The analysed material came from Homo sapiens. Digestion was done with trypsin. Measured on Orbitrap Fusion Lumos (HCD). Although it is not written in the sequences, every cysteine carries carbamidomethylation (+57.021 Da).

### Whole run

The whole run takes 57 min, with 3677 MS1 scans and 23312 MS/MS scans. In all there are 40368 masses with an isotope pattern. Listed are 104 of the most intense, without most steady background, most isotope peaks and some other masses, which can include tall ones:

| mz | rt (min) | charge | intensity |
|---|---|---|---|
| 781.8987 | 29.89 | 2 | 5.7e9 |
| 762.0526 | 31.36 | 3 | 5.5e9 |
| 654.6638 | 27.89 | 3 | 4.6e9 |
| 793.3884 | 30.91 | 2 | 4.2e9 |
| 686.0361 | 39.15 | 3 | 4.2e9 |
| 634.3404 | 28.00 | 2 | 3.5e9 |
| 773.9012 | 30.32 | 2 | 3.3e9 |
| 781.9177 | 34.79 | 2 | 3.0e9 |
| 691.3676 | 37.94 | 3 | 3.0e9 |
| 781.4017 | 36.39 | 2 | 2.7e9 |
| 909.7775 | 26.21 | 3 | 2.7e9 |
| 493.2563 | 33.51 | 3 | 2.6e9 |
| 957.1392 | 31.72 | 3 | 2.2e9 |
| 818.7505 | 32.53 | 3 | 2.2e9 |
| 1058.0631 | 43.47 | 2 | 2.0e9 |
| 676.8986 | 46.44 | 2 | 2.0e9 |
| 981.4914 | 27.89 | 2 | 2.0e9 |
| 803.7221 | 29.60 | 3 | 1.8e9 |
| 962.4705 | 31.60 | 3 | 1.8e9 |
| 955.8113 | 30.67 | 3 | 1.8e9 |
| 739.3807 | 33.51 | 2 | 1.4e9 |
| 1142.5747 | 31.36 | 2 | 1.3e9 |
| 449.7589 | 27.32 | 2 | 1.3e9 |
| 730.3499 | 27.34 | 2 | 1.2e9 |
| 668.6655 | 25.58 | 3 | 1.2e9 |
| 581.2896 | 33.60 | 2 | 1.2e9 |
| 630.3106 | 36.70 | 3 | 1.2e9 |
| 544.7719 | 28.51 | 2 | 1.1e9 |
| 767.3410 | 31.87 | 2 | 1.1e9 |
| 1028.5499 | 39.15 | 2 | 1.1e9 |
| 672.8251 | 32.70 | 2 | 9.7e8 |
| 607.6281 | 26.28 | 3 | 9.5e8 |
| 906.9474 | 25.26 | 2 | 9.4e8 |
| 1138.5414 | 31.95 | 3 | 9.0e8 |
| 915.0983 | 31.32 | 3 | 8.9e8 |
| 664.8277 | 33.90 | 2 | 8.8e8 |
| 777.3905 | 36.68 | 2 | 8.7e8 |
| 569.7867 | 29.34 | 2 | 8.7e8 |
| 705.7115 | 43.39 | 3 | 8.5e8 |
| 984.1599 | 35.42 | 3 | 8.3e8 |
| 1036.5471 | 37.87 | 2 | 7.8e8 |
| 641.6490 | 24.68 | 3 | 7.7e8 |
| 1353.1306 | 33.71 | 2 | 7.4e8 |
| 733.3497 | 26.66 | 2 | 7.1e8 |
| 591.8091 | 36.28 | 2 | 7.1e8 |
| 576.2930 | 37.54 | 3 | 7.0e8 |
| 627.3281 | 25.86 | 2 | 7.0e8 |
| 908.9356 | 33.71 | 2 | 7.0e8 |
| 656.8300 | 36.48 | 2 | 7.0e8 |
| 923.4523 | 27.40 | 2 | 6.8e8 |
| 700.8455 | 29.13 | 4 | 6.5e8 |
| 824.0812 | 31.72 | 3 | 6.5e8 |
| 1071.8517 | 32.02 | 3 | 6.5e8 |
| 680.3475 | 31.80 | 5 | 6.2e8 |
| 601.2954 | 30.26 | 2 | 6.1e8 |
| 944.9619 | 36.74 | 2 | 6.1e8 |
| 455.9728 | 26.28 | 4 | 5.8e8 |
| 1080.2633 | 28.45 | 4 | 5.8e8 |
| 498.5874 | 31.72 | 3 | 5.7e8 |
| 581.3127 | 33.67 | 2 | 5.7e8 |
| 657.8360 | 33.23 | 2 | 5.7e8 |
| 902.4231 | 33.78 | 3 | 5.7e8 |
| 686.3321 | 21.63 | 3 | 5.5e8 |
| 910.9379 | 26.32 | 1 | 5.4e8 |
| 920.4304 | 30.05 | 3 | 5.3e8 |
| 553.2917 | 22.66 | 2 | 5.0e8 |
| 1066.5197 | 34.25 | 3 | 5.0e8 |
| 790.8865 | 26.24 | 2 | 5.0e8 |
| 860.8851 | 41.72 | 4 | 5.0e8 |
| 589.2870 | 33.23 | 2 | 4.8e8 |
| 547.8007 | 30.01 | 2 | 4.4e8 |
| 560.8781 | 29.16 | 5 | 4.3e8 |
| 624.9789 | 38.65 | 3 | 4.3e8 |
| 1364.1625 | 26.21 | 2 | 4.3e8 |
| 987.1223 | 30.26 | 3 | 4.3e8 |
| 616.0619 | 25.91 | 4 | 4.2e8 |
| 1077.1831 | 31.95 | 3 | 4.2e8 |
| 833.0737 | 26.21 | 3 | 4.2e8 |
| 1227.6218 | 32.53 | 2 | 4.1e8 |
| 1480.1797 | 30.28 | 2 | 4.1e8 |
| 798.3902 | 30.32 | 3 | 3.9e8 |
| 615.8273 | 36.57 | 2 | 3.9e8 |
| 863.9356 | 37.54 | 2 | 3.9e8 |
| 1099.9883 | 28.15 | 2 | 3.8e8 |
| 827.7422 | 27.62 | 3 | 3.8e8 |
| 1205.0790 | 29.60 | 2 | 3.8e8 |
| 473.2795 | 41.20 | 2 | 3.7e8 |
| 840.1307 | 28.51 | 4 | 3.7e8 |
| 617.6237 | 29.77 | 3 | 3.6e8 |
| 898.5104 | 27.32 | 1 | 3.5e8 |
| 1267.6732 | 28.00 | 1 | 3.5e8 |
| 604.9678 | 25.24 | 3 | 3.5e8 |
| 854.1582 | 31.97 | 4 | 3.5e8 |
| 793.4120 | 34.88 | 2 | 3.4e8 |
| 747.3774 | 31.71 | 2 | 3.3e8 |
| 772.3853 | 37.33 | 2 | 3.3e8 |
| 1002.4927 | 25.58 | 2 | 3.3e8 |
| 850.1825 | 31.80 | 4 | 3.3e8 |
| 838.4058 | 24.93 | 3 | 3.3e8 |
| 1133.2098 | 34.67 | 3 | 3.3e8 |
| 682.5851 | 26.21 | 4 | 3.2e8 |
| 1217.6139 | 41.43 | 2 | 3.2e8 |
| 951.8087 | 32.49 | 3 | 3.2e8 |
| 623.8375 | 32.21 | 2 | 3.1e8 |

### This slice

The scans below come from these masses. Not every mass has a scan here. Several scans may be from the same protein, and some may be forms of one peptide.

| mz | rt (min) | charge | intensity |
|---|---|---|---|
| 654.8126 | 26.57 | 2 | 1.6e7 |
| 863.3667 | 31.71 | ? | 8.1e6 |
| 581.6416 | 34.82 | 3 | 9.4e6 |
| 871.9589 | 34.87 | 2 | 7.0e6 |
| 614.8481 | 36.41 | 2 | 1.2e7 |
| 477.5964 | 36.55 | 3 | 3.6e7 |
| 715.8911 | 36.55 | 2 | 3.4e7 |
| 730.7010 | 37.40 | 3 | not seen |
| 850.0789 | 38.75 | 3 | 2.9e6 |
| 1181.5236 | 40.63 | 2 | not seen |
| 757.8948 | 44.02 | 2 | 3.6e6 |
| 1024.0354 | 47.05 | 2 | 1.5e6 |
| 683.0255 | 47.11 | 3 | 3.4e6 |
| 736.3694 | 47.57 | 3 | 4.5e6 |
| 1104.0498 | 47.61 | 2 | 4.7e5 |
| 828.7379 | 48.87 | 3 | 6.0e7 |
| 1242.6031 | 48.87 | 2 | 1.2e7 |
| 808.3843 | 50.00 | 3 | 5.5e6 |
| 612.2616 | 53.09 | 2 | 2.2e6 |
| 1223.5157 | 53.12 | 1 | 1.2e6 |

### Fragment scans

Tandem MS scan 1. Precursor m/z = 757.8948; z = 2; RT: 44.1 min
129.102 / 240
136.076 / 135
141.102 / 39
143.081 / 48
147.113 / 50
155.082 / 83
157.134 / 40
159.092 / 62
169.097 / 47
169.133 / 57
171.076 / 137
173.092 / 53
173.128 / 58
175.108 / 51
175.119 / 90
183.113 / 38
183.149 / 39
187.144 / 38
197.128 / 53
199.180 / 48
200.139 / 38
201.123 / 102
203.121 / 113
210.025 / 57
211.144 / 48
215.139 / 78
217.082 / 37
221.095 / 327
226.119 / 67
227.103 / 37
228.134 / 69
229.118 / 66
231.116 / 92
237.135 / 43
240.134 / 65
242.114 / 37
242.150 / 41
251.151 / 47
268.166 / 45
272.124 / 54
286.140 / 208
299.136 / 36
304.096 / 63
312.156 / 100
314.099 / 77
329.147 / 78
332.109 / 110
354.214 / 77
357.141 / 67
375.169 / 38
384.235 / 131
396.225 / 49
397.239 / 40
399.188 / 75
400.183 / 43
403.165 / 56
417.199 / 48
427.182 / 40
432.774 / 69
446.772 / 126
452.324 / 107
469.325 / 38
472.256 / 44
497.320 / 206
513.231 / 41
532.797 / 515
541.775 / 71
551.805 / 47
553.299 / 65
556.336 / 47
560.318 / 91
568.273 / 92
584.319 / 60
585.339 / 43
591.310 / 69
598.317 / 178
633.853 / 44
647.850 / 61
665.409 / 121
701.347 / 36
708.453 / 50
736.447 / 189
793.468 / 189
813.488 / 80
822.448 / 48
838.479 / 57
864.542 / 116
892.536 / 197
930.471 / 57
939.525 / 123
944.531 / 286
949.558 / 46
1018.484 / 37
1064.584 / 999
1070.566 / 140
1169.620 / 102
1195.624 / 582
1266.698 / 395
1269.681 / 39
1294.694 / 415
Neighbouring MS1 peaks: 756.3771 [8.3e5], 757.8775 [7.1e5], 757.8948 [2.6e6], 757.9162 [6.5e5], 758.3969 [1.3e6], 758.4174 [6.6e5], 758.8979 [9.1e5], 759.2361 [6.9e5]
Peak annotations: 221.095 -> y2, 701.347 -> y14^2+, 228.134 -> b2, 384.235 -> b3, 497.320 -> b4, 665.409 -> b6, 736.447 -> b7, 793.468 -> b8, 397.239 -> b8^2+, 892.536 -> b9, 446.772 -> b9^2+, 949.558 -> b10, 1064.584 -> b11, 532.797 -> b11^2+, 1195.624 -> b12, 598.317 -> b12^2+, 1294.694 -> b13, 647.850 -> b13^2+, 200.139 -> a2, 469.325 -> a4, 708.453 -> a7, 864.542 -> a9, 1266.698 -> a13, 141.102 -> int. PA-28, 143.081 -> int. AA, 169.097 -> int. PA, 183.149 -> int. LP-28, 203.121 -> int. MV-28, 211.144 -> int. LP, 231.116 -> int. MV, 240.134 -> int. PAA, 272.124 -> int. VGD, 304.096 -> int. GDM, 329.147 -> int. GVGD, 396.225 -> int. PAAGV, 403.165 -> int. VGDM
Call: LNRLPAAGVGDMVMA - 0.99

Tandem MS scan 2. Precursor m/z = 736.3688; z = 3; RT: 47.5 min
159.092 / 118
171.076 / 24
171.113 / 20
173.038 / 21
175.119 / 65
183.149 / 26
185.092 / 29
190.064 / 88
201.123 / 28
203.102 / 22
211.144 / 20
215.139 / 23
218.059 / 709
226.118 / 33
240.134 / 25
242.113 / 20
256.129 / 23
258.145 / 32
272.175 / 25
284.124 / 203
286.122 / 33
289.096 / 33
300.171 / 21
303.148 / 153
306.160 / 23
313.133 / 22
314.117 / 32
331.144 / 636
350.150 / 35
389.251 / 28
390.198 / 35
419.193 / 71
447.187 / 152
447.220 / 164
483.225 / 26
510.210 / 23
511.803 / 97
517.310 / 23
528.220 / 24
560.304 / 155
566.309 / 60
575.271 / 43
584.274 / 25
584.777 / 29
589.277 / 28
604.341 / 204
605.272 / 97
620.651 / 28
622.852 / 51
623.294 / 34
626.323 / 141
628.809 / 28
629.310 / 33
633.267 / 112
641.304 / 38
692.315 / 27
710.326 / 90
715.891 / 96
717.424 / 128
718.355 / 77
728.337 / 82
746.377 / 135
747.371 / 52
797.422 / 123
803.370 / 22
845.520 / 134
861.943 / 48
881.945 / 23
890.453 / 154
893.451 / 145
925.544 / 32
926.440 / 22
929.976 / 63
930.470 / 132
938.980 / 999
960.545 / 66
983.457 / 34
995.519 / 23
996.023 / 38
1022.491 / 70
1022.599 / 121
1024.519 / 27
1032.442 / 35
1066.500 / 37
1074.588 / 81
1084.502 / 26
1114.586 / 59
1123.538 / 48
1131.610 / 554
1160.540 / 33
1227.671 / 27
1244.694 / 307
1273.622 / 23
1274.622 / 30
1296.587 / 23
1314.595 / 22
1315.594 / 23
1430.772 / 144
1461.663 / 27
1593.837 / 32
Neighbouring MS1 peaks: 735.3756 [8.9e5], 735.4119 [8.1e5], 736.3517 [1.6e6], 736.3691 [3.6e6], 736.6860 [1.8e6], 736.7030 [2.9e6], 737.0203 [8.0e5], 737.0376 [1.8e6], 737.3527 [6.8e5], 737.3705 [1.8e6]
Peak annotations: 175.119 -> y1, 389.251 -> y3, 517.310 -> y4, 604.341 -> y5, 717.424 -> y6, 845.520 -> y7, 960.545 -> y8, 1074.588 -> y9, 1131.610 -> y10, 566.309 -> y10^2+, 1244.694 -> y11, 622.852 -> y11^2+, 1430.772 -> y12, 715.891 -> y12^2+, 1593.837 -> y13, 797.422 -> y13^2+, 861.943 -> y14^2+, 890.453 -> y15^2+, 938.980 -> y16^2+, 626.323 -> y16^3+, 995.519 -> y17^2+, 218.059 -> b2, 331.144 -> b3, 1114.586 -> y10-17, 1227.671 -> y11-17, 881.945 -> y15-17^2+, 929.976 -> y16-18^2+, 930.470 -> y16-17^2+, 313.133 -> b3-18, 190.064 -> a2, 303.148 -> a3, 171.113 -> int. GL, 183.149 -> int. LP-28, 201.123 -> int. IS, 211.144 -> int. LP, 215.139 -> int. LT, 272.175 -> int. WL-28, 284.124 -> int. PGE, 300.171 -> int. WL, 350.150 -> int. YW, 447.187 -> int. PGEY, 633.267 -> int. PGEYW, 159.092 -> imm. W, 996.023 -> y17^2+ M+1
Call: CGLPGEYWLGNDKISQLTR - 0.99

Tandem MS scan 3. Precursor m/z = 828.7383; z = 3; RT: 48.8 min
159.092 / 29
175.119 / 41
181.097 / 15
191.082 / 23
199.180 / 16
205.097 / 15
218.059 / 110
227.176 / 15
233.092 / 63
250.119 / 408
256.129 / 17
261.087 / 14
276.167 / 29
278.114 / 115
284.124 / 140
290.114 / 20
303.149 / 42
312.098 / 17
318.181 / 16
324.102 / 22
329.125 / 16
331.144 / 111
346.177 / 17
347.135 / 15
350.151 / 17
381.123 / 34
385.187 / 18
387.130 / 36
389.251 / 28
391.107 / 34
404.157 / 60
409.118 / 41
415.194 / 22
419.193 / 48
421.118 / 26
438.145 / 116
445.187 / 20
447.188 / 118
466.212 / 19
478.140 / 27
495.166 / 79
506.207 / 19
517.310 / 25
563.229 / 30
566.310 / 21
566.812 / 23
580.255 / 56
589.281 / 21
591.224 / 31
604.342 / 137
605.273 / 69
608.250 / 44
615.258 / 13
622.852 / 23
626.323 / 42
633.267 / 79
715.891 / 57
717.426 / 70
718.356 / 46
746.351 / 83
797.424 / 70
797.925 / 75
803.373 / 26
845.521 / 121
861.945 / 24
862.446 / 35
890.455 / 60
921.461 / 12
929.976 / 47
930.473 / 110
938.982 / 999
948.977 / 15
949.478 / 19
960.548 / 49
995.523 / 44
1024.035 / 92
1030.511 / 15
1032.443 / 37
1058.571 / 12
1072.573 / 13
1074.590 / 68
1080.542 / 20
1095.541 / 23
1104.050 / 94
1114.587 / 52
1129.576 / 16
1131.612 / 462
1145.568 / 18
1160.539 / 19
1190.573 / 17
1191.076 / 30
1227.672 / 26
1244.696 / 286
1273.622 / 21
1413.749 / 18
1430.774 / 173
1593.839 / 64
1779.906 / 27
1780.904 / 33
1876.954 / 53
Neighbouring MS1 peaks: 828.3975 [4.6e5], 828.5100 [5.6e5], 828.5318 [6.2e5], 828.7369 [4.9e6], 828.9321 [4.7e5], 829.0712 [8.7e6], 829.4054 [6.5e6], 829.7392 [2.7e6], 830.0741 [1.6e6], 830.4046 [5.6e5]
Against scan 2, the neutral mass is about 277.11 Da heavier. Recurring here: that scan's y12, y12^2+, y13, y13^2+, y14^2+, y15^2+, y16^2+ and y17^2+. Shifted by that mass: that scan's b2 to 495.166 (b4 here), b3 to 608.250 (b5 here).
Peak annotations: 175.119 -> y1, 276.167 -> y2, 389.251 -> y3, 517.310 -> y4, 604.342 -> y5, 717.426 -> y6, 845.521 -> y7, 960.548 -> y8, 1074.590 -> y9, 1131.612 -> y10, 566.310 -> y10^2+, 1244.696 -> y11, 622.852 -> y11^2+, 1430.774 -> y12, 715.891 -> y12^2+, 1593.839 -> y13, 797.424 -> y13^2+, 861.945 -> y14^2+, 1779.906 -> y15, 890.455 -> y15^2+, 1876.954 -> y16, 938.982 -> y16^2+, 995.523 -> y17^2+, 1024.035 -> y18^2+, 1104.050 -> y19^2+, 278.114 -> b2, 438.145 -> b3, 495.166 -> b4, 608.250 -> b5, 1114.587 -> y10-17, 1227.672 -> y11-17, 1413.749 -> y12-17, 929.976 -> y16-18^2+, 930.473 -> y16-17^2+, 1095.541 -> y19-17^2+, 261.087 -> b2-17, 421.118 -> b3-17, 478.140 -> b4-17, 591.224 -> b5-17, 250.119 -> a2, 580.255 -> a5, 218.059 -> int. CG, 284.124 -> int. PGE, 324.102 -> int. YC, 331.144 -> int. CGL, 350.151 -> int. YW, 381.123 -> int. YCG, 415.194 -> int. GNDK, 447.188 -> int. PGEY, 633.267 -> int. PGEYW, 746.351 -> int. PGEYWL, 159.092 -> imm. W, 566.812 -> y10^2+ M+1, 797.925 -> y13^2+ M+1, 862.446 -> y14^2+ M+1, 1780.904 -> y15 M+1
Call: NYCGLPGEYWLGNDKISQLTR - 0.99

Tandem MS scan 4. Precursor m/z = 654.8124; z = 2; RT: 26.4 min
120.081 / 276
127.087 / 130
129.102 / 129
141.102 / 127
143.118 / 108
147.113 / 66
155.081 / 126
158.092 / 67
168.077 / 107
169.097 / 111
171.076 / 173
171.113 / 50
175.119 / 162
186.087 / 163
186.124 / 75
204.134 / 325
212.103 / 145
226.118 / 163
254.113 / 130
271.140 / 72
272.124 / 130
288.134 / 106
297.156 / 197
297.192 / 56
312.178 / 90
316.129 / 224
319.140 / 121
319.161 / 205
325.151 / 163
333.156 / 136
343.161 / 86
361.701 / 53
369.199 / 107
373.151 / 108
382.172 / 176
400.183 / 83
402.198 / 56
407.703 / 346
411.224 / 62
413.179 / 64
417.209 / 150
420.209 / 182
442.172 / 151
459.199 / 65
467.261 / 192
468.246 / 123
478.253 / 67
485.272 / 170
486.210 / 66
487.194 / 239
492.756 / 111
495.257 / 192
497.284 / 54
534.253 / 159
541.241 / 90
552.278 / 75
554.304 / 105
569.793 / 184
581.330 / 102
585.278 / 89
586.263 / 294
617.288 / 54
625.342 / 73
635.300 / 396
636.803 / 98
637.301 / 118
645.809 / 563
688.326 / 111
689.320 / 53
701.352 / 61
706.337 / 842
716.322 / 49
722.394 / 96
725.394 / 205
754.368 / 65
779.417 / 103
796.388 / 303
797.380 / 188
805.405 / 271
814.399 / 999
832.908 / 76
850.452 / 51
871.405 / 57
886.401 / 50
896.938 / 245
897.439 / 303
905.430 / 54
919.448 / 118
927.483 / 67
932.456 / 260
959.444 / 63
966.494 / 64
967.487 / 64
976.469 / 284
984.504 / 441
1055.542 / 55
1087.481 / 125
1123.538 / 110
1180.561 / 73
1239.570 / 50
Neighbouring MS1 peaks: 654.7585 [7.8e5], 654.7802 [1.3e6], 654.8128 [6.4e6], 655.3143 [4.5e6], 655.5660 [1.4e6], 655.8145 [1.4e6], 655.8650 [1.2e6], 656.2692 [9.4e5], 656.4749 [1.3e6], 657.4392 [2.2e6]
Peak annotations: 147.113 -> y1, 204.134 -> y2, 319.161 -> y3, 420.209 -> y4, 534.253 -> y5, 635.300 -> y6, 706.337 -> y7, 805.405 -> y8, 919.448 -> y9, 976.469 -> y10, 1123.538 -> y11, 1180.561 -> y12, 186.087 -> b2, 333.156 -> b3, 129.102 -> y1-18, 186.124 -> y2-18, 402.198 -> y4-18, 617.288 -> y6-18, 688.326 -> y7-18, 959.444 -> y10-17, 168.077 -> b2-18, 316.129 -> b3-17, 373.151 -> b4-17, 486.210 -> b5-18, 487.194 -> b5-17, 585.278 -> b6-18, 586.263 -> b6-17, 871.405 -> b9-18, 1087.481 -> b11-18, 158.092 -> a2, 645.809 -> precursor-18^2+, 271.140 -> int. GNV, 319.140 -> int. FGN, 120.081 -> imm. F
Call: QGFGNVATNTDGK - 0.99

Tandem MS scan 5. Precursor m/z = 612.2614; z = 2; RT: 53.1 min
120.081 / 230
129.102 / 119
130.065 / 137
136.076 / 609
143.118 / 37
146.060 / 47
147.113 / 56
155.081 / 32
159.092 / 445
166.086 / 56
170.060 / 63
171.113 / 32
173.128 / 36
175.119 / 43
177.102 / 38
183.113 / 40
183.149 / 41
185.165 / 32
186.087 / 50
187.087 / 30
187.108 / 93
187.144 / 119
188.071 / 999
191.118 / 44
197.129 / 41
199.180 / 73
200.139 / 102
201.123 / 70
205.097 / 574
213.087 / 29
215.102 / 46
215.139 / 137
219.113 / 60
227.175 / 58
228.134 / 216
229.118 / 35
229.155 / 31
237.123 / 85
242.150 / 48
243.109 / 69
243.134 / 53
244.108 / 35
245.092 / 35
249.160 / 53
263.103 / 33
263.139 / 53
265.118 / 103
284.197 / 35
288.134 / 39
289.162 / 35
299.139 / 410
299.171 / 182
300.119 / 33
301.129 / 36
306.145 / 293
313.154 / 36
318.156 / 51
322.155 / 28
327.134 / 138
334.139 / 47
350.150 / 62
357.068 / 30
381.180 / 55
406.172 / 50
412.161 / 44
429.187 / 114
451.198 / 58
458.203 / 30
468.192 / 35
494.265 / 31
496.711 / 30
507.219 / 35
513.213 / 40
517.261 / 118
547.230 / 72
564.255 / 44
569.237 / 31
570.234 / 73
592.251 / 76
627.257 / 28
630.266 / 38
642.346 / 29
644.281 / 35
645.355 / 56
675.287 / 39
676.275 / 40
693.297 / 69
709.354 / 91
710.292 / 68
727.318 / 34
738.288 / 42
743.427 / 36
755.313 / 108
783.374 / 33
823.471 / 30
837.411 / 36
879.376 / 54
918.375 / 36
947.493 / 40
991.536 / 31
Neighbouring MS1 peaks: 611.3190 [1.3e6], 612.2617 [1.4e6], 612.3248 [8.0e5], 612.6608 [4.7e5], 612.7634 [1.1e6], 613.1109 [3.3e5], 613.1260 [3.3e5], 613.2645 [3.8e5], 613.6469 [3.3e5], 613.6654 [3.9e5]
Peak annotations: 205.097 -> y1, 306.145 -> y2, 327.134 -> b2, 513.213 -> b3, 570.234 -> b4, 627.257 -> b5, 755.313 -> b6, 918.375 -> b7, 187.087 -> y1-18, 288.134 -> y2-18, 451.198 -> y3-18, 693.297 -> y6-18, 879.376 -> y7-18, 738.288 -> b6-17, 299.139 -> a2, 727.318 -> a6, 243.109 -> int. GGQ, 301.129 -> int. WGG, 406.172 -> int. GGQY, 429.187 -> int. WGGQ, 136.076 -> imm. Y, 159.092 -> imm. W
Call: YYWGGQYTW - 0.99

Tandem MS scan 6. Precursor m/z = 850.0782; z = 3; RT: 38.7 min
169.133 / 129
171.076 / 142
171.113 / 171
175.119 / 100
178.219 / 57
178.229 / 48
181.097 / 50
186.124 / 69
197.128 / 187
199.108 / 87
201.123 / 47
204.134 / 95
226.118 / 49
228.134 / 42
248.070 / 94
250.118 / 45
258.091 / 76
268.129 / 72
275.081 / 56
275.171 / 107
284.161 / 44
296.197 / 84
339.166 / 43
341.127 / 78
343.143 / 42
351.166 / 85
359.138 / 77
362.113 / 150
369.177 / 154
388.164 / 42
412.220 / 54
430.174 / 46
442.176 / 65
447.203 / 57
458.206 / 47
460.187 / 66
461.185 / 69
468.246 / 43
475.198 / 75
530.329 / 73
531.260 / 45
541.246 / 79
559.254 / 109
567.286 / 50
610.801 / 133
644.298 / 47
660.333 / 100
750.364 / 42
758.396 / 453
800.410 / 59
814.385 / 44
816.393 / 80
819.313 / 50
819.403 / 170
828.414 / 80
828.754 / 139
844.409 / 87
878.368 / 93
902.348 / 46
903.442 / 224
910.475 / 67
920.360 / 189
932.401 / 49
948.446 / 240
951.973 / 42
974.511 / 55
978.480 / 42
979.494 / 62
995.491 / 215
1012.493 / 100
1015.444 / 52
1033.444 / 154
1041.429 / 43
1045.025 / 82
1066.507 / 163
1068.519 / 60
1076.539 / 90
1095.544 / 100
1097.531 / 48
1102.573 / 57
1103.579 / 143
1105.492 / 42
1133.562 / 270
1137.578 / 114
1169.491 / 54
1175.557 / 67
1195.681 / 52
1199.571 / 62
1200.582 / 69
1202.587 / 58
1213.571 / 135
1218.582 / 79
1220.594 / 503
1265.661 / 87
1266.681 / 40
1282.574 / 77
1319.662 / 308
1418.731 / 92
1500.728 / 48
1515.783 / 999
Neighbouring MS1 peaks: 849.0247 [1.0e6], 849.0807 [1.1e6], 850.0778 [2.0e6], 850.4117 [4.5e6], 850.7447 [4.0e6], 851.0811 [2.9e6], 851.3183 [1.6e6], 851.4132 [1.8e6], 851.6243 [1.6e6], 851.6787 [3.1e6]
Peak annotations: 175.119 -> y1, 530.329 -> y4, 819.403 -> y6, 948.446 -> y7, 1076.539 -> y8, 1133.562 -> y9, 567.286 -> y9^2+, 1220.594 -> y10, 610.801 -> y10^2+, 1319.662 -> y11, 660.333 -> y11^2+, 1418.731 -> y12, 1515.783 -> y13, 758.396 -> y13^2+, 951.973 -> y16^2+, 995.491 -> y17^2+, 1045.025 -> y18^2+, 1095.544 -> y19^2+, 1175.557 -> y20^2+, 816.393 -> y21^3+, 199.108 -> b2, 359.138 -> b3, 460.187 -> b4, 559.254 -> b5, 920.360 -> b8, 1033.444 -> b9, 1202.587 -> y10-18, 181.097 -> b2-18, 341.127 -> b3-18, 442.176 -> b4-18, 541.246 -> b5-18, 902.348 -> b8-18, 171.113 -> a2, 531.260 -> a5, 844.409 -> precursor-17^3+, 169.133 -> int. PV-28, 186.124 -> int. GK, 197.128 -> int. PV, 201.123 -> int. TV, 228.134 -> int. NI, 248.070 -> int. SC, 258.091 -> int. PC, 275.081 -> int. CN, 296.197 -> int. PVV, 362.113 -> int. SCN, 388.164 -> int. CNI, 458.206 -> int. PCTV, 461.185 -> int. VSCN, 475.198 -> int. SCNI
Call: TPCTVSCNIPVVSGKECEEIIR - 0.99

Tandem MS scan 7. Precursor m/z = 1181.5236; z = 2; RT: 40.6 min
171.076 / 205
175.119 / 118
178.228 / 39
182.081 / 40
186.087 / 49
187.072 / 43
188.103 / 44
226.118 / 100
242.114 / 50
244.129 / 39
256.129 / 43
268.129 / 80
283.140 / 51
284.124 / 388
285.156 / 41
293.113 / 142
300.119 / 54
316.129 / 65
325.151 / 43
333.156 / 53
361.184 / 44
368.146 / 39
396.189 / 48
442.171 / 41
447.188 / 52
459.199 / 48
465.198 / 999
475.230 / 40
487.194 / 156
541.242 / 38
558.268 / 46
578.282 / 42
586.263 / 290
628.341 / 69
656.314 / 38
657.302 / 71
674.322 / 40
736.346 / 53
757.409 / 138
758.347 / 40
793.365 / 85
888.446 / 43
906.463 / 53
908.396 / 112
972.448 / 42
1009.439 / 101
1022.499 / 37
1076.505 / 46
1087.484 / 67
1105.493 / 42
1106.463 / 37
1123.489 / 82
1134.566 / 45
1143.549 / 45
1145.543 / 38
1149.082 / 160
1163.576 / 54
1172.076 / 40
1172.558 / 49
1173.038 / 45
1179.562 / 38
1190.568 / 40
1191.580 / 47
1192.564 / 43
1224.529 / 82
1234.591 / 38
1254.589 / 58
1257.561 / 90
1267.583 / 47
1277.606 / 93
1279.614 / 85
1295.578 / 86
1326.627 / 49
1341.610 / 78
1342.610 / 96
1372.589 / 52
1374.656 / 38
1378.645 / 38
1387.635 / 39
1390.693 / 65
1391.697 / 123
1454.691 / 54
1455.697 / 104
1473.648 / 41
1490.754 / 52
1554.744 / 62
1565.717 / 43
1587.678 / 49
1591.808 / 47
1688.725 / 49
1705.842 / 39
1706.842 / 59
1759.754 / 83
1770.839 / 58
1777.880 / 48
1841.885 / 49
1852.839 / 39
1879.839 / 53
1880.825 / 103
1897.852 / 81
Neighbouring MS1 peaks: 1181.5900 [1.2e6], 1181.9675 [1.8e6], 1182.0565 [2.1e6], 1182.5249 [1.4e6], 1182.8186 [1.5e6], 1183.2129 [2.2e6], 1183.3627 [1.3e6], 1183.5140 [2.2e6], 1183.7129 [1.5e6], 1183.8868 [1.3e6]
Relative to scan 4, the neutral mass is about 1053.42 Da heavier. Recurring here: scan 4's b2 and b3. Moved by the same mass: scan 4's y2 to 1257.561 (y11 here), y3 to 1372.589 (y12 here), y5 to 1587.678 (y14 here), y6 to 1688.725 (y15 here), y7 to 1759.754 (y16 here).
Peak annotations: 182.081 -> y1, 368.146 -> y3, 465.198 -> y4, 578.282 -> y5, 1257.561 -> y11, 1372.589 -> y12, 1587.678 -> y14, 1688.725 -> y15, 1759.754 -> y16, 186.087 -> b2, 333.156 -> b3, 674.322 -> b7, 1105.493 -> b11, 1897.852 -> b18, 293.113 -> y2-18, 447.188 -> y4-18, 316.129 -> b3-17, 487.194 -> b5-17, 586.263 -> b6-17, 656.314 -> b7-18, 657.302 -> b7-17, 758.347 -> b8-17, 972.448 -> b10-18, 1087.484 -> b11-18, 1387.635 -> b14-17, 1879.839 -> b18-18, 1880.825 -> b18-17, 284.124 -> int. PGE, 285.156 -> int. NVA
Call: QGFGNVATNTDGKNYCGLPGEY - 0.99

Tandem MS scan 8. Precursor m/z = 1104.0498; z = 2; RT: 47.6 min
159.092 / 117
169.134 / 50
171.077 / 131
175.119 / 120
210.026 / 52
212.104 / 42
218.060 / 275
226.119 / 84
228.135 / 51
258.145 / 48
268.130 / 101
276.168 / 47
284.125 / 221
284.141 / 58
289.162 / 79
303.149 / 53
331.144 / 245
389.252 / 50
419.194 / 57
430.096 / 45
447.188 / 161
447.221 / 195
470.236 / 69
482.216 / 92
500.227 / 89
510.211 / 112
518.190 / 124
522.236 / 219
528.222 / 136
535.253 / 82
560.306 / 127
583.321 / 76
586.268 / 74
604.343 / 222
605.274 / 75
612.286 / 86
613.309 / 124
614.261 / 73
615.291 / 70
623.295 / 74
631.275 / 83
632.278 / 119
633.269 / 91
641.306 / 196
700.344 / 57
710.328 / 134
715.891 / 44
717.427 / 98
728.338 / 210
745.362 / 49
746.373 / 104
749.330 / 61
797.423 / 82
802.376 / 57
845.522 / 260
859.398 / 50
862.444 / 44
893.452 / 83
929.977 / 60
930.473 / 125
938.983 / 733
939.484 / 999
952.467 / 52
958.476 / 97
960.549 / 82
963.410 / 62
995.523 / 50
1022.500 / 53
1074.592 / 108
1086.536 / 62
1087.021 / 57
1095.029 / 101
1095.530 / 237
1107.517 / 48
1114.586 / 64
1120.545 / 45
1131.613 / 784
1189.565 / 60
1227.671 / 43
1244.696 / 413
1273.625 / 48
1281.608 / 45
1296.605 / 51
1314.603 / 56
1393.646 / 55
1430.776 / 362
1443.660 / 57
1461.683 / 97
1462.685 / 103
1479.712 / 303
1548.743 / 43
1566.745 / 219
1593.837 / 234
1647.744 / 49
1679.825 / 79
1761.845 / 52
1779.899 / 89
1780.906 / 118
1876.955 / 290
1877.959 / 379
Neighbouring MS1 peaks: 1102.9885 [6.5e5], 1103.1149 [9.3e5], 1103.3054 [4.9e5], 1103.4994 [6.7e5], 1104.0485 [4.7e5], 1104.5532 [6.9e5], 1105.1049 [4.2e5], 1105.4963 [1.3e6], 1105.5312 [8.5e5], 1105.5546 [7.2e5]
The same neutral mass as scan 2, at another charge and at about the same time. The peaks in common include scan 2's y10, y11, y12, y12^2+, y13, y13^2+, y16^2+ and y17^2+.
Peak annotations: 175.119 -> y1, 276.168 -> y2, 389.252 -> y3, 604.343 -> y5, 717.427 -> y6, 845.522 -> y7, 960.549 -> y8, 1074.592 -> y9, 1131.613 -> y10, 1244.696 -> y11, 1430.776 -> y12, 715.891 -> y12^2+, 1593.837 -> y13, 797.423 -> y13^2+, 1779.899 -> y15, 1876.955 -> y16, 938.983 -> y16^2+, 995.523 -> y17^2+, 218.060 -> b2, 331.144 -> b3, 614.261 -> b6, 963.410 -> b8, 802.376 -> b14^2+, 1114.586 -> y10-17, 1227.671 -> y11-17, 929.977 -> y16-18^2+, 930.473 -> y16-17^2+, 303.149 -> a3, 586.268 -> a6, 1095.530 -> precursor-17^2+, 284.125 -> int. PGE, 447.188 -> int. PGEY, 633.269 -> int. PGEYW, 159.092 -> imm. W, 939.484 -> y16^2+ M+1, 1780.906 -> y15 M+1, 1877.959 -> y16 M+1
Call: CGLPGEYWLGNDKISQLTR - 0.99

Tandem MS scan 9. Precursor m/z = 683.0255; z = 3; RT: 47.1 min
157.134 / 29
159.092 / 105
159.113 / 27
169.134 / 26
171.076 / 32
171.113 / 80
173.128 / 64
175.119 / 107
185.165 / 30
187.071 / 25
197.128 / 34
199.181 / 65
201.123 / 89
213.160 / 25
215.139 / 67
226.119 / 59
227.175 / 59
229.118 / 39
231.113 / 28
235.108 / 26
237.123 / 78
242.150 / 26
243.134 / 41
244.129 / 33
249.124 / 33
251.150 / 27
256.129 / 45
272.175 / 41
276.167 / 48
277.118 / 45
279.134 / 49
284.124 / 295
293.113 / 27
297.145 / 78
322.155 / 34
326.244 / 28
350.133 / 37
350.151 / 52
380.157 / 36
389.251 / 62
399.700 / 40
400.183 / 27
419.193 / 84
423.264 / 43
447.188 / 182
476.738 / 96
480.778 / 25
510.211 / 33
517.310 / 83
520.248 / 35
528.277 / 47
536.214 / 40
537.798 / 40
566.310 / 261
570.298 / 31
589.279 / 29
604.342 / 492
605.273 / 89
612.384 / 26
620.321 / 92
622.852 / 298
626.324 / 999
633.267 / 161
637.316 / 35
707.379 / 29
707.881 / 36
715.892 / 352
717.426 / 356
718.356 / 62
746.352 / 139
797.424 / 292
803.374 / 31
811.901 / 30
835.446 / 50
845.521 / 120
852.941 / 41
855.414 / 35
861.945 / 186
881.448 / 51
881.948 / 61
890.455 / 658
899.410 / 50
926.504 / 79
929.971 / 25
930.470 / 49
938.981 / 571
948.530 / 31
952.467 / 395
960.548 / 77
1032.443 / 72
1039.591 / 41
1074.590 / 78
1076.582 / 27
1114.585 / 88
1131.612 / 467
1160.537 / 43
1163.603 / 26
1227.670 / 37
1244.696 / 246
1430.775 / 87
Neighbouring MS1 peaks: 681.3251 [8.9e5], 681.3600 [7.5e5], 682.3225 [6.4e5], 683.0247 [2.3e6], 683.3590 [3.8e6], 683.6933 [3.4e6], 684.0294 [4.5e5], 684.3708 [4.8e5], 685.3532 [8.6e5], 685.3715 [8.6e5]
Compared with scan 2, the neutral mass is about 160.03 Da lighter. Shared peaks include scan 2's y11^2+, y12, y12^2+, y13^2+, y14^2+, y15^2+, y16^2+ and y16^3+. Shifted by that mass: scan 2's b3 to 171.113 (b2 here).
Peak annotations: 175.119 -> y1, 276.167 -> y2, 389.251 -> y3, 517.310 -> y4, 604.342 -> y5, 717.426 -> y6, 845.521 -> y7, 423.264 -> y7^2+, 960.548 -> y8, 480.778 -> y8^2+, 1074.590 -> y9, 537.798 -> y9^2+, 1131.612 -> y10, 566.310 -> y10^2+, 1244.696 -> y11, 622.852 -> y11^2+, 1430.775 -> y12, 715.892 -> y12^2+, 797.424 -> y13^2+, 861.945 -> y14^2+, 890.455 -> y15^2+, 938.981 -> y16^2+, 626.324 -> y16^3+, 171.113 -> b2, 803.374 -> b7, 1114.585 -> y10-17, 1227.670 -> y11-17, 707.379 -> y12-17^2+, 852.941 -> y14-18^2+, 881.448 -> y15-18^2+, 881.948 -> y15-17^2+, 929.971 -> y16-18^2+, 930.470 -> y16-17^2+, 173.128 -> int. IS-28, 187.071 -> int. GE, 197.128 -> int. LT-18, 201.123 -> int. IS, 215.139 -> int. LT, 242.150 -> int. QL, 244.129 -> int. DK, 284.124 -> int. PGE, 293.113 -> int. EY, 322.155 -> int. YW-28, 350.133 -> int. GEY, 350.151 -> int. YW, 400.183 -> int. LGND, 447.188 -> int. PGEY, 536.214 -> int. GEYW, 633.267 -> int. PGEYW, 746.352 -> int. PGEYWL, 159.092 -> imm. W, 707.881 -> y12-17^2+ M+1
Call: GLPGEYWLGNDKISQLTR - 0.99

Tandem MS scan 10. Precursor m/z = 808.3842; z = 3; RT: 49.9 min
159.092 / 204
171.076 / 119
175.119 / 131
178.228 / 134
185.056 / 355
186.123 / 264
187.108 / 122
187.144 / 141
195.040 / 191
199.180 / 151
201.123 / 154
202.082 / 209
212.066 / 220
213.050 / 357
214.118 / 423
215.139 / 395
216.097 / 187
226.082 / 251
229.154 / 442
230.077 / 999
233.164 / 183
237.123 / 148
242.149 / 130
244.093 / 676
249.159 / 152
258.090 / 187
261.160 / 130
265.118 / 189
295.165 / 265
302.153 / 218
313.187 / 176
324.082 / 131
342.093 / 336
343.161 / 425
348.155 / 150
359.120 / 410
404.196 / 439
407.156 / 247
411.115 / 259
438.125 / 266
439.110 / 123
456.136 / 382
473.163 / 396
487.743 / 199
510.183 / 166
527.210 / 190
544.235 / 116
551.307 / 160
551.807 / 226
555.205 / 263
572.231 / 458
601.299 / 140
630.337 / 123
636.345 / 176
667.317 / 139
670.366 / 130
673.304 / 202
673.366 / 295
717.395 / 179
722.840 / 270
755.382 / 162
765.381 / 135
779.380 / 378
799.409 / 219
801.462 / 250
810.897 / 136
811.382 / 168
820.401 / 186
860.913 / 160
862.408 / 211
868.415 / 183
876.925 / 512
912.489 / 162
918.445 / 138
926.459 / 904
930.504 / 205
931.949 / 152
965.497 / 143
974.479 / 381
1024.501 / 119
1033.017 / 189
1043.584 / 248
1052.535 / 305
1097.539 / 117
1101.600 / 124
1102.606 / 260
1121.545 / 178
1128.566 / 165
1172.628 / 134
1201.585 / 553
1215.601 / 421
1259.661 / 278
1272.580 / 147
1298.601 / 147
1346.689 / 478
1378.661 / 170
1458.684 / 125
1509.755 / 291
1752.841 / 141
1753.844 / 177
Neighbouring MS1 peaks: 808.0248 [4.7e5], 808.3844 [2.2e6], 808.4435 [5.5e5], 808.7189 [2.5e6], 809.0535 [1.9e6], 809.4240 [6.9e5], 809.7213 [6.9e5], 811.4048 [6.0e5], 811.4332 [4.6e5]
Peak annotations: 295.165 -> y2, 673.366 -> y5, 801.462 -> y6, 930.504 -> y7, 1043.584 -> y8, 1172.628 -> y9, 1259.661 -> y10, 630.337 -> y10^2+, 1346.689 -> y11, 1509.755 -> y12, 755.382 -> y12^2+, 1752.841 -> y14, 876.925 -> y14^2+, 926.459 -> y15^2+, 1033.017 -> y17^2+, 1097.539 -> y18^2+, 230.077 -> b2, 359.120 -> b3, 473.163 -> b4, 572.231 -> b5, 912.489 -> y7-18, 810.897 -> y13-18^2+, 868.415 -> y14-17^2+, 1024.501 -> y17-17^2+, 212.066 -> b2-18, 213.050 -> b2-17, 342.093 -> b3-17, 456.136 -> b4-17, 555.205 -> b5-17, 202.082 -> a2, 544.235 -> a5, 313.187 -> int. NVV, 343.161 -> int. ENV, 407.156 -> int. NEY, 1753.844 -> y14 M+1
Call: DNENVVNEYSSELEKHQLYI - 0.99

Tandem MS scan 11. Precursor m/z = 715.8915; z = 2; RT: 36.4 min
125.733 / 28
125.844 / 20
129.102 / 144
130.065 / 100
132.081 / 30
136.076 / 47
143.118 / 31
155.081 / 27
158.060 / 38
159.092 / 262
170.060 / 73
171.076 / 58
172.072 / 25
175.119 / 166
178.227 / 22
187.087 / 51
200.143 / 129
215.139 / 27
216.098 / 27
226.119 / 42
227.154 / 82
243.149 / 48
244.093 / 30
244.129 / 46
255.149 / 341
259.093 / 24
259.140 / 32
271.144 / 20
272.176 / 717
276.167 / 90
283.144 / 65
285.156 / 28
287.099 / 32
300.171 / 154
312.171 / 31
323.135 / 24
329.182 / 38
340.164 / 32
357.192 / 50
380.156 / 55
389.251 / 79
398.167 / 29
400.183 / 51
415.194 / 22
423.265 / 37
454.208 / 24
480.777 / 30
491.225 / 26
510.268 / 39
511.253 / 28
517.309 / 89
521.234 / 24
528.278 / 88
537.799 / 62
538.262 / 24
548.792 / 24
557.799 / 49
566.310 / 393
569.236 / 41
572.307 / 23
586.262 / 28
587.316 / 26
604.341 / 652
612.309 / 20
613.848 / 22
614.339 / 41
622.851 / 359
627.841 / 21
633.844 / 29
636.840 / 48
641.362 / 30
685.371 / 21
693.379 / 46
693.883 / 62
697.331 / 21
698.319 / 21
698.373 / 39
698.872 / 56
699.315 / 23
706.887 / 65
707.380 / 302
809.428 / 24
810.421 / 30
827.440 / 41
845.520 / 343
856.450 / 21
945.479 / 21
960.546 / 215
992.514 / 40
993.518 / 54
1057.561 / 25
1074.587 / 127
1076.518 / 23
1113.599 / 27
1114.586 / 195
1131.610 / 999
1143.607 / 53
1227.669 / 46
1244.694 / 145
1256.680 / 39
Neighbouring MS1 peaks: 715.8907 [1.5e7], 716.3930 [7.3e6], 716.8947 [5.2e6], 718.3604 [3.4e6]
Compared with scan 9, the neutral mass is about 616.29 Da lighter. Recurring here: that scan's y8, y8^2+, y9, y9^2+, y10, y10^2+, y11 and y11^2+.
Peak annotations: 175.119 -> y1, 276.167 -> y2, 389.251 -> y3, 517.309 -> y4, 604.341 -> y5, 845.520 -> y7, 423.265 -> y7^2+, 960.546 -> y8, 480.777 -> y8^2+, 1074.587 -> y9, 537.799 -> y9^2+, 1131.610 -> y10, 566.310 -> y10^2+, 1244.694 -> y11, 622.851 -> y11^2+, 300.171 -> b2, 357.192 -> b3, 586.262 -> b5, 827.440 -> b7, 259.140 -> y2-17, 587.316 -> y5-17, 1057.561 -> y9-17, 1113.599 -> y10-18, 1114.586 -> y10-17, 557.799 -> y10-17^2+, 1227.669 -> y11-17, 613.848 -> y11-18^2+, 614.339 -> y11-17^2+, 454.208 -> b4-17, 569.236 -> b5-17, 697.331 -> b6-17, 809.428 -> b7-18, 810.421 -> b7-17, 272.176 -> a2, 706.887 -> precursor-18^2+, 707.380 -> precursor-17^2+, 172.072 -> int. GN, 215.139 -> int. LT, 216.098 -> int. SQ, 244.129 -> int. DK, 285.156 -> int. LGN, 287.099 -> int. GND, 329.182 -> int. ISQ, 400.183 -> int. LGND, 415.194 -> int. GNDK, 159.092 -> imm. W
Call: WLGNDKISQLTR - 0.99

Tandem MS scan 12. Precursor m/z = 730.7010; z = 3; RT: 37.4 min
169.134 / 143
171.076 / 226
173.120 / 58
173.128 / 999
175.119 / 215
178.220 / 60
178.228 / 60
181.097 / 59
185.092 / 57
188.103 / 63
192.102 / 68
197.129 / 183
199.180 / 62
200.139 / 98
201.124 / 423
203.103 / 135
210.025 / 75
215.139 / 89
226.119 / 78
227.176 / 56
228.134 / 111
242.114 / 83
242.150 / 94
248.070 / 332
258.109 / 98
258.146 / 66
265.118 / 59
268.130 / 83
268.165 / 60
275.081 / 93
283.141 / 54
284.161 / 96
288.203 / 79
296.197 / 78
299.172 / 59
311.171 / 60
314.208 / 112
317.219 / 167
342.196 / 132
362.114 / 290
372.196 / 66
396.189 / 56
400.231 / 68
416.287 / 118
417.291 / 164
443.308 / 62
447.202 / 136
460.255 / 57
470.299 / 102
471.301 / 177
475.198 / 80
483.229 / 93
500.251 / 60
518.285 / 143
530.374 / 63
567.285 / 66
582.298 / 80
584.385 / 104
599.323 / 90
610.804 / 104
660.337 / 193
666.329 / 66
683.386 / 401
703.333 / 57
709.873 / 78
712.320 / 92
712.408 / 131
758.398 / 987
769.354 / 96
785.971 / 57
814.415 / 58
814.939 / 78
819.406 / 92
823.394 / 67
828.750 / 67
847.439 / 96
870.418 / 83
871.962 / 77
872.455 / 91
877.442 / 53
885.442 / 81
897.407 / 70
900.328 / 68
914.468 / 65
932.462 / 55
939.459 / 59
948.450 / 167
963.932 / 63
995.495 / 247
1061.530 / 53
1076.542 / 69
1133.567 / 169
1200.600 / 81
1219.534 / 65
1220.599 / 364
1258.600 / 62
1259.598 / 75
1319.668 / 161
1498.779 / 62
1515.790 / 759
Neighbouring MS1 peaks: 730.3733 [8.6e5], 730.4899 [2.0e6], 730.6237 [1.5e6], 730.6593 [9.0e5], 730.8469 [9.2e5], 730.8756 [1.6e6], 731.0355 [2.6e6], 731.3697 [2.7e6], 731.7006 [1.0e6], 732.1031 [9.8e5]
Compared with scan 6, the neutral mass is about 358.13 Da lighter. Shared peaks include that scan's y9^2+, y10, y10^2+, y11, y11^2+, y13, y13^2+ and y17^2+. Moved by the same mass: that scan's b5 to 201.124 (b2 here).
Peak annotations: 175.119 -> y1, 288.203 -> y2, 819.406 -> y6, 948.450 -> y7, 1076.542 -> y8, 1133.567 -> y9, 567.285 -> y9^2+, 1220.599 -> y10, 610.804 -> y10^2+, 1319.668 -> y11, 660.337 -> y11^2+, 709.873 -> y12^2+, 1515.790 -> y13, 758.398 -> y13^2+, 814.939 -> y14^2+, 871.962 -> y15^2+, 995.495 -> y17^2+, 201.124 -> b2, 173.128 -> a2, 169.134 -> int. PV-28, 197.129 -> int. PV, 199.180 -> int. II-28, 200.139 -> int. NI-28, 227.176 -> int. II, 228.134 -> int. NI, 248.070 -> int. SC, 258.146 -> int. KE, 275.081 -> int. CN, 296.197 -> int. PVV, 362.114 -> int. SCN, 475.198 -> int. SCNI
Call: TVSCNIPVVSGKECEEIIR - 0.99

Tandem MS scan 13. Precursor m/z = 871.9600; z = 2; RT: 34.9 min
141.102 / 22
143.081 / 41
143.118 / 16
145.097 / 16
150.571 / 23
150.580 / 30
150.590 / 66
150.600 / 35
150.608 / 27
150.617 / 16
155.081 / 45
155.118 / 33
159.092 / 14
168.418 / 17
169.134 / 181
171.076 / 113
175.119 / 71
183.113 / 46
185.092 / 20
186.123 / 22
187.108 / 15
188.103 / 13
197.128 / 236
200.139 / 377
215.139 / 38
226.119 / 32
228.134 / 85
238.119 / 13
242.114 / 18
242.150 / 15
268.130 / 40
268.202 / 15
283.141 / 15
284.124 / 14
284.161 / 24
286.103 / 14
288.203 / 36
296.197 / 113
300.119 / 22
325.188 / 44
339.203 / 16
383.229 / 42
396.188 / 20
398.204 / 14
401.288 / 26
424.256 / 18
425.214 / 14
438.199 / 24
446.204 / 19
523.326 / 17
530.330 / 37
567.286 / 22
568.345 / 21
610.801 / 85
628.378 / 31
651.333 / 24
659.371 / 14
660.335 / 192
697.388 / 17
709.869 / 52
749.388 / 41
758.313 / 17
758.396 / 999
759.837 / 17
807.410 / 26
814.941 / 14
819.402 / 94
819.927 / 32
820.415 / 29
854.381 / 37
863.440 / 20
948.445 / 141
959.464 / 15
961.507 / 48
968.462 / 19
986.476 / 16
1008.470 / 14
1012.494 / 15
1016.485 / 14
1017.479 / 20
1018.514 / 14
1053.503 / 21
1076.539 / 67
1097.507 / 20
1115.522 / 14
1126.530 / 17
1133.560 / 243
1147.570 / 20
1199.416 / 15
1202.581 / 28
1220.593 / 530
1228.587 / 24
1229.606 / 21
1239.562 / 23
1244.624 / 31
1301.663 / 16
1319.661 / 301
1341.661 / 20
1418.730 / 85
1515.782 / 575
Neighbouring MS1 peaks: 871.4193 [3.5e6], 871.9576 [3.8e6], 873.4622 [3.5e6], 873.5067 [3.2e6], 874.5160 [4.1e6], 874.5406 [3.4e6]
Relative to scan 12, the neutral mass is about 447.18 Da lighter. The peaks in common include scan 12's y10, y10^2+, y11, y11^2+, y12^2+, y13, y13^2+ and y14^2+.
Peak annotations: 175.119 -> y1, 288.203 -> y2, 401.288 -> y3, 530.330 -> y4, 659.371 -> y5, 819.402 -> y6, 948.445 -> y7, 1076.539 -> y8, 1133.560 -> y9, 567.286 -> y9^2+, 1220.593 -> y10, 610.801 -> y10^2+, 1319.661 -> y11, 660.335 -> y11^2+, 1418.730 -> y12, 709.869 -> y12^2+, 1515.782 -> y13, 758.396 -> y13^2+, 814.941 -> y14^2+, 228.134 -> b2, 325.188 -> b3, 424.256 -> b4, 523.326 -> b5, 1202.581 -> y10-18, 1301.663 -> y11-18, 651.333 -> y11-18^2+, 749.388 -> y13-18^2+, 200.139 -> a2, 863.440 -> precursor-17^2+, 169.134 -> int. PV-28, 186.123 -> int. GK, 187.108 -> int. VS, 197.128 -> int. PV, 296.197 -> int. PVV, 383.229 -> int. PVVS, 568.345 -> int. PVVSGK
Call: NIPVVSGKECEEIIR - 0.99

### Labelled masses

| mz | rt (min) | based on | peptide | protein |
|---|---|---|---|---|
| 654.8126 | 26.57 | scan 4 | QGFGNVATNTDGK | FGB |
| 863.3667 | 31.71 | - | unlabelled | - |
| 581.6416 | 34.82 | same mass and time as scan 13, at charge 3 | NIPVVSGKECEEIIR | FGB |
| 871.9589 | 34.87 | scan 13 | NIPVVSGKECEEIIR | FGB |
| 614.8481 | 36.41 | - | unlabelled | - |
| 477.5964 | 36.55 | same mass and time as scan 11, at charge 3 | WLGNDKISQLTR | FGB |
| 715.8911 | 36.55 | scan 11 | WLGNDKISQLTR | FGB |
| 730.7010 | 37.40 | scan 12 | TVSCNIPVVSGKECEEIIR | FGB |
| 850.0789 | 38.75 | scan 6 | TPCTVSCNIPVVSGKECEEIIR | FGB |
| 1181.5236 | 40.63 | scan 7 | QGFGNVATNTDGKNYCGLPGEY | FGB |
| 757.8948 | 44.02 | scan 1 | LNRLPAAGVGDMVMA | RPL23 |
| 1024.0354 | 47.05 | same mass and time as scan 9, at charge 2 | GLPGEYWLGNDKISQLTR | FGB |
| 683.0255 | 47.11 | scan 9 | GLPGEYWLGNDKISQLTR | FGB |
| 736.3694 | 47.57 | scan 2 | CGLPGEYWLGNDKISQLTR | FGB |
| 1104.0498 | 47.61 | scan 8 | CGLPGEYWLGNDKISQLTR | FGB |
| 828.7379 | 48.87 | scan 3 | NYCGLPGEYWLGNDKISQLTR | FGB |
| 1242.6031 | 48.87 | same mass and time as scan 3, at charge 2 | NYCGLPGEYWLGNDKISQLTR | FGB |
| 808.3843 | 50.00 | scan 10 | DNENVVNEYSSELEKHQLYI | FGB |
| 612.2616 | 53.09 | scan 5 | YYWGGQYTW | FGB |
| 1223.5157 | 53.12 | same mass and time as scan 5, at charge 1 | YYWGGQYTW | FGB |

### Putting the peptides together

- Scans 2, 3, 4, 5, 6, 7, 8, 9, 10, 11, 12 and 13: 11 peptides of Fibrinogen beta chain (FGB, P02675). These scans cover residues 164-183, 225-246, 301-334 and 446-454 of its 491 residues.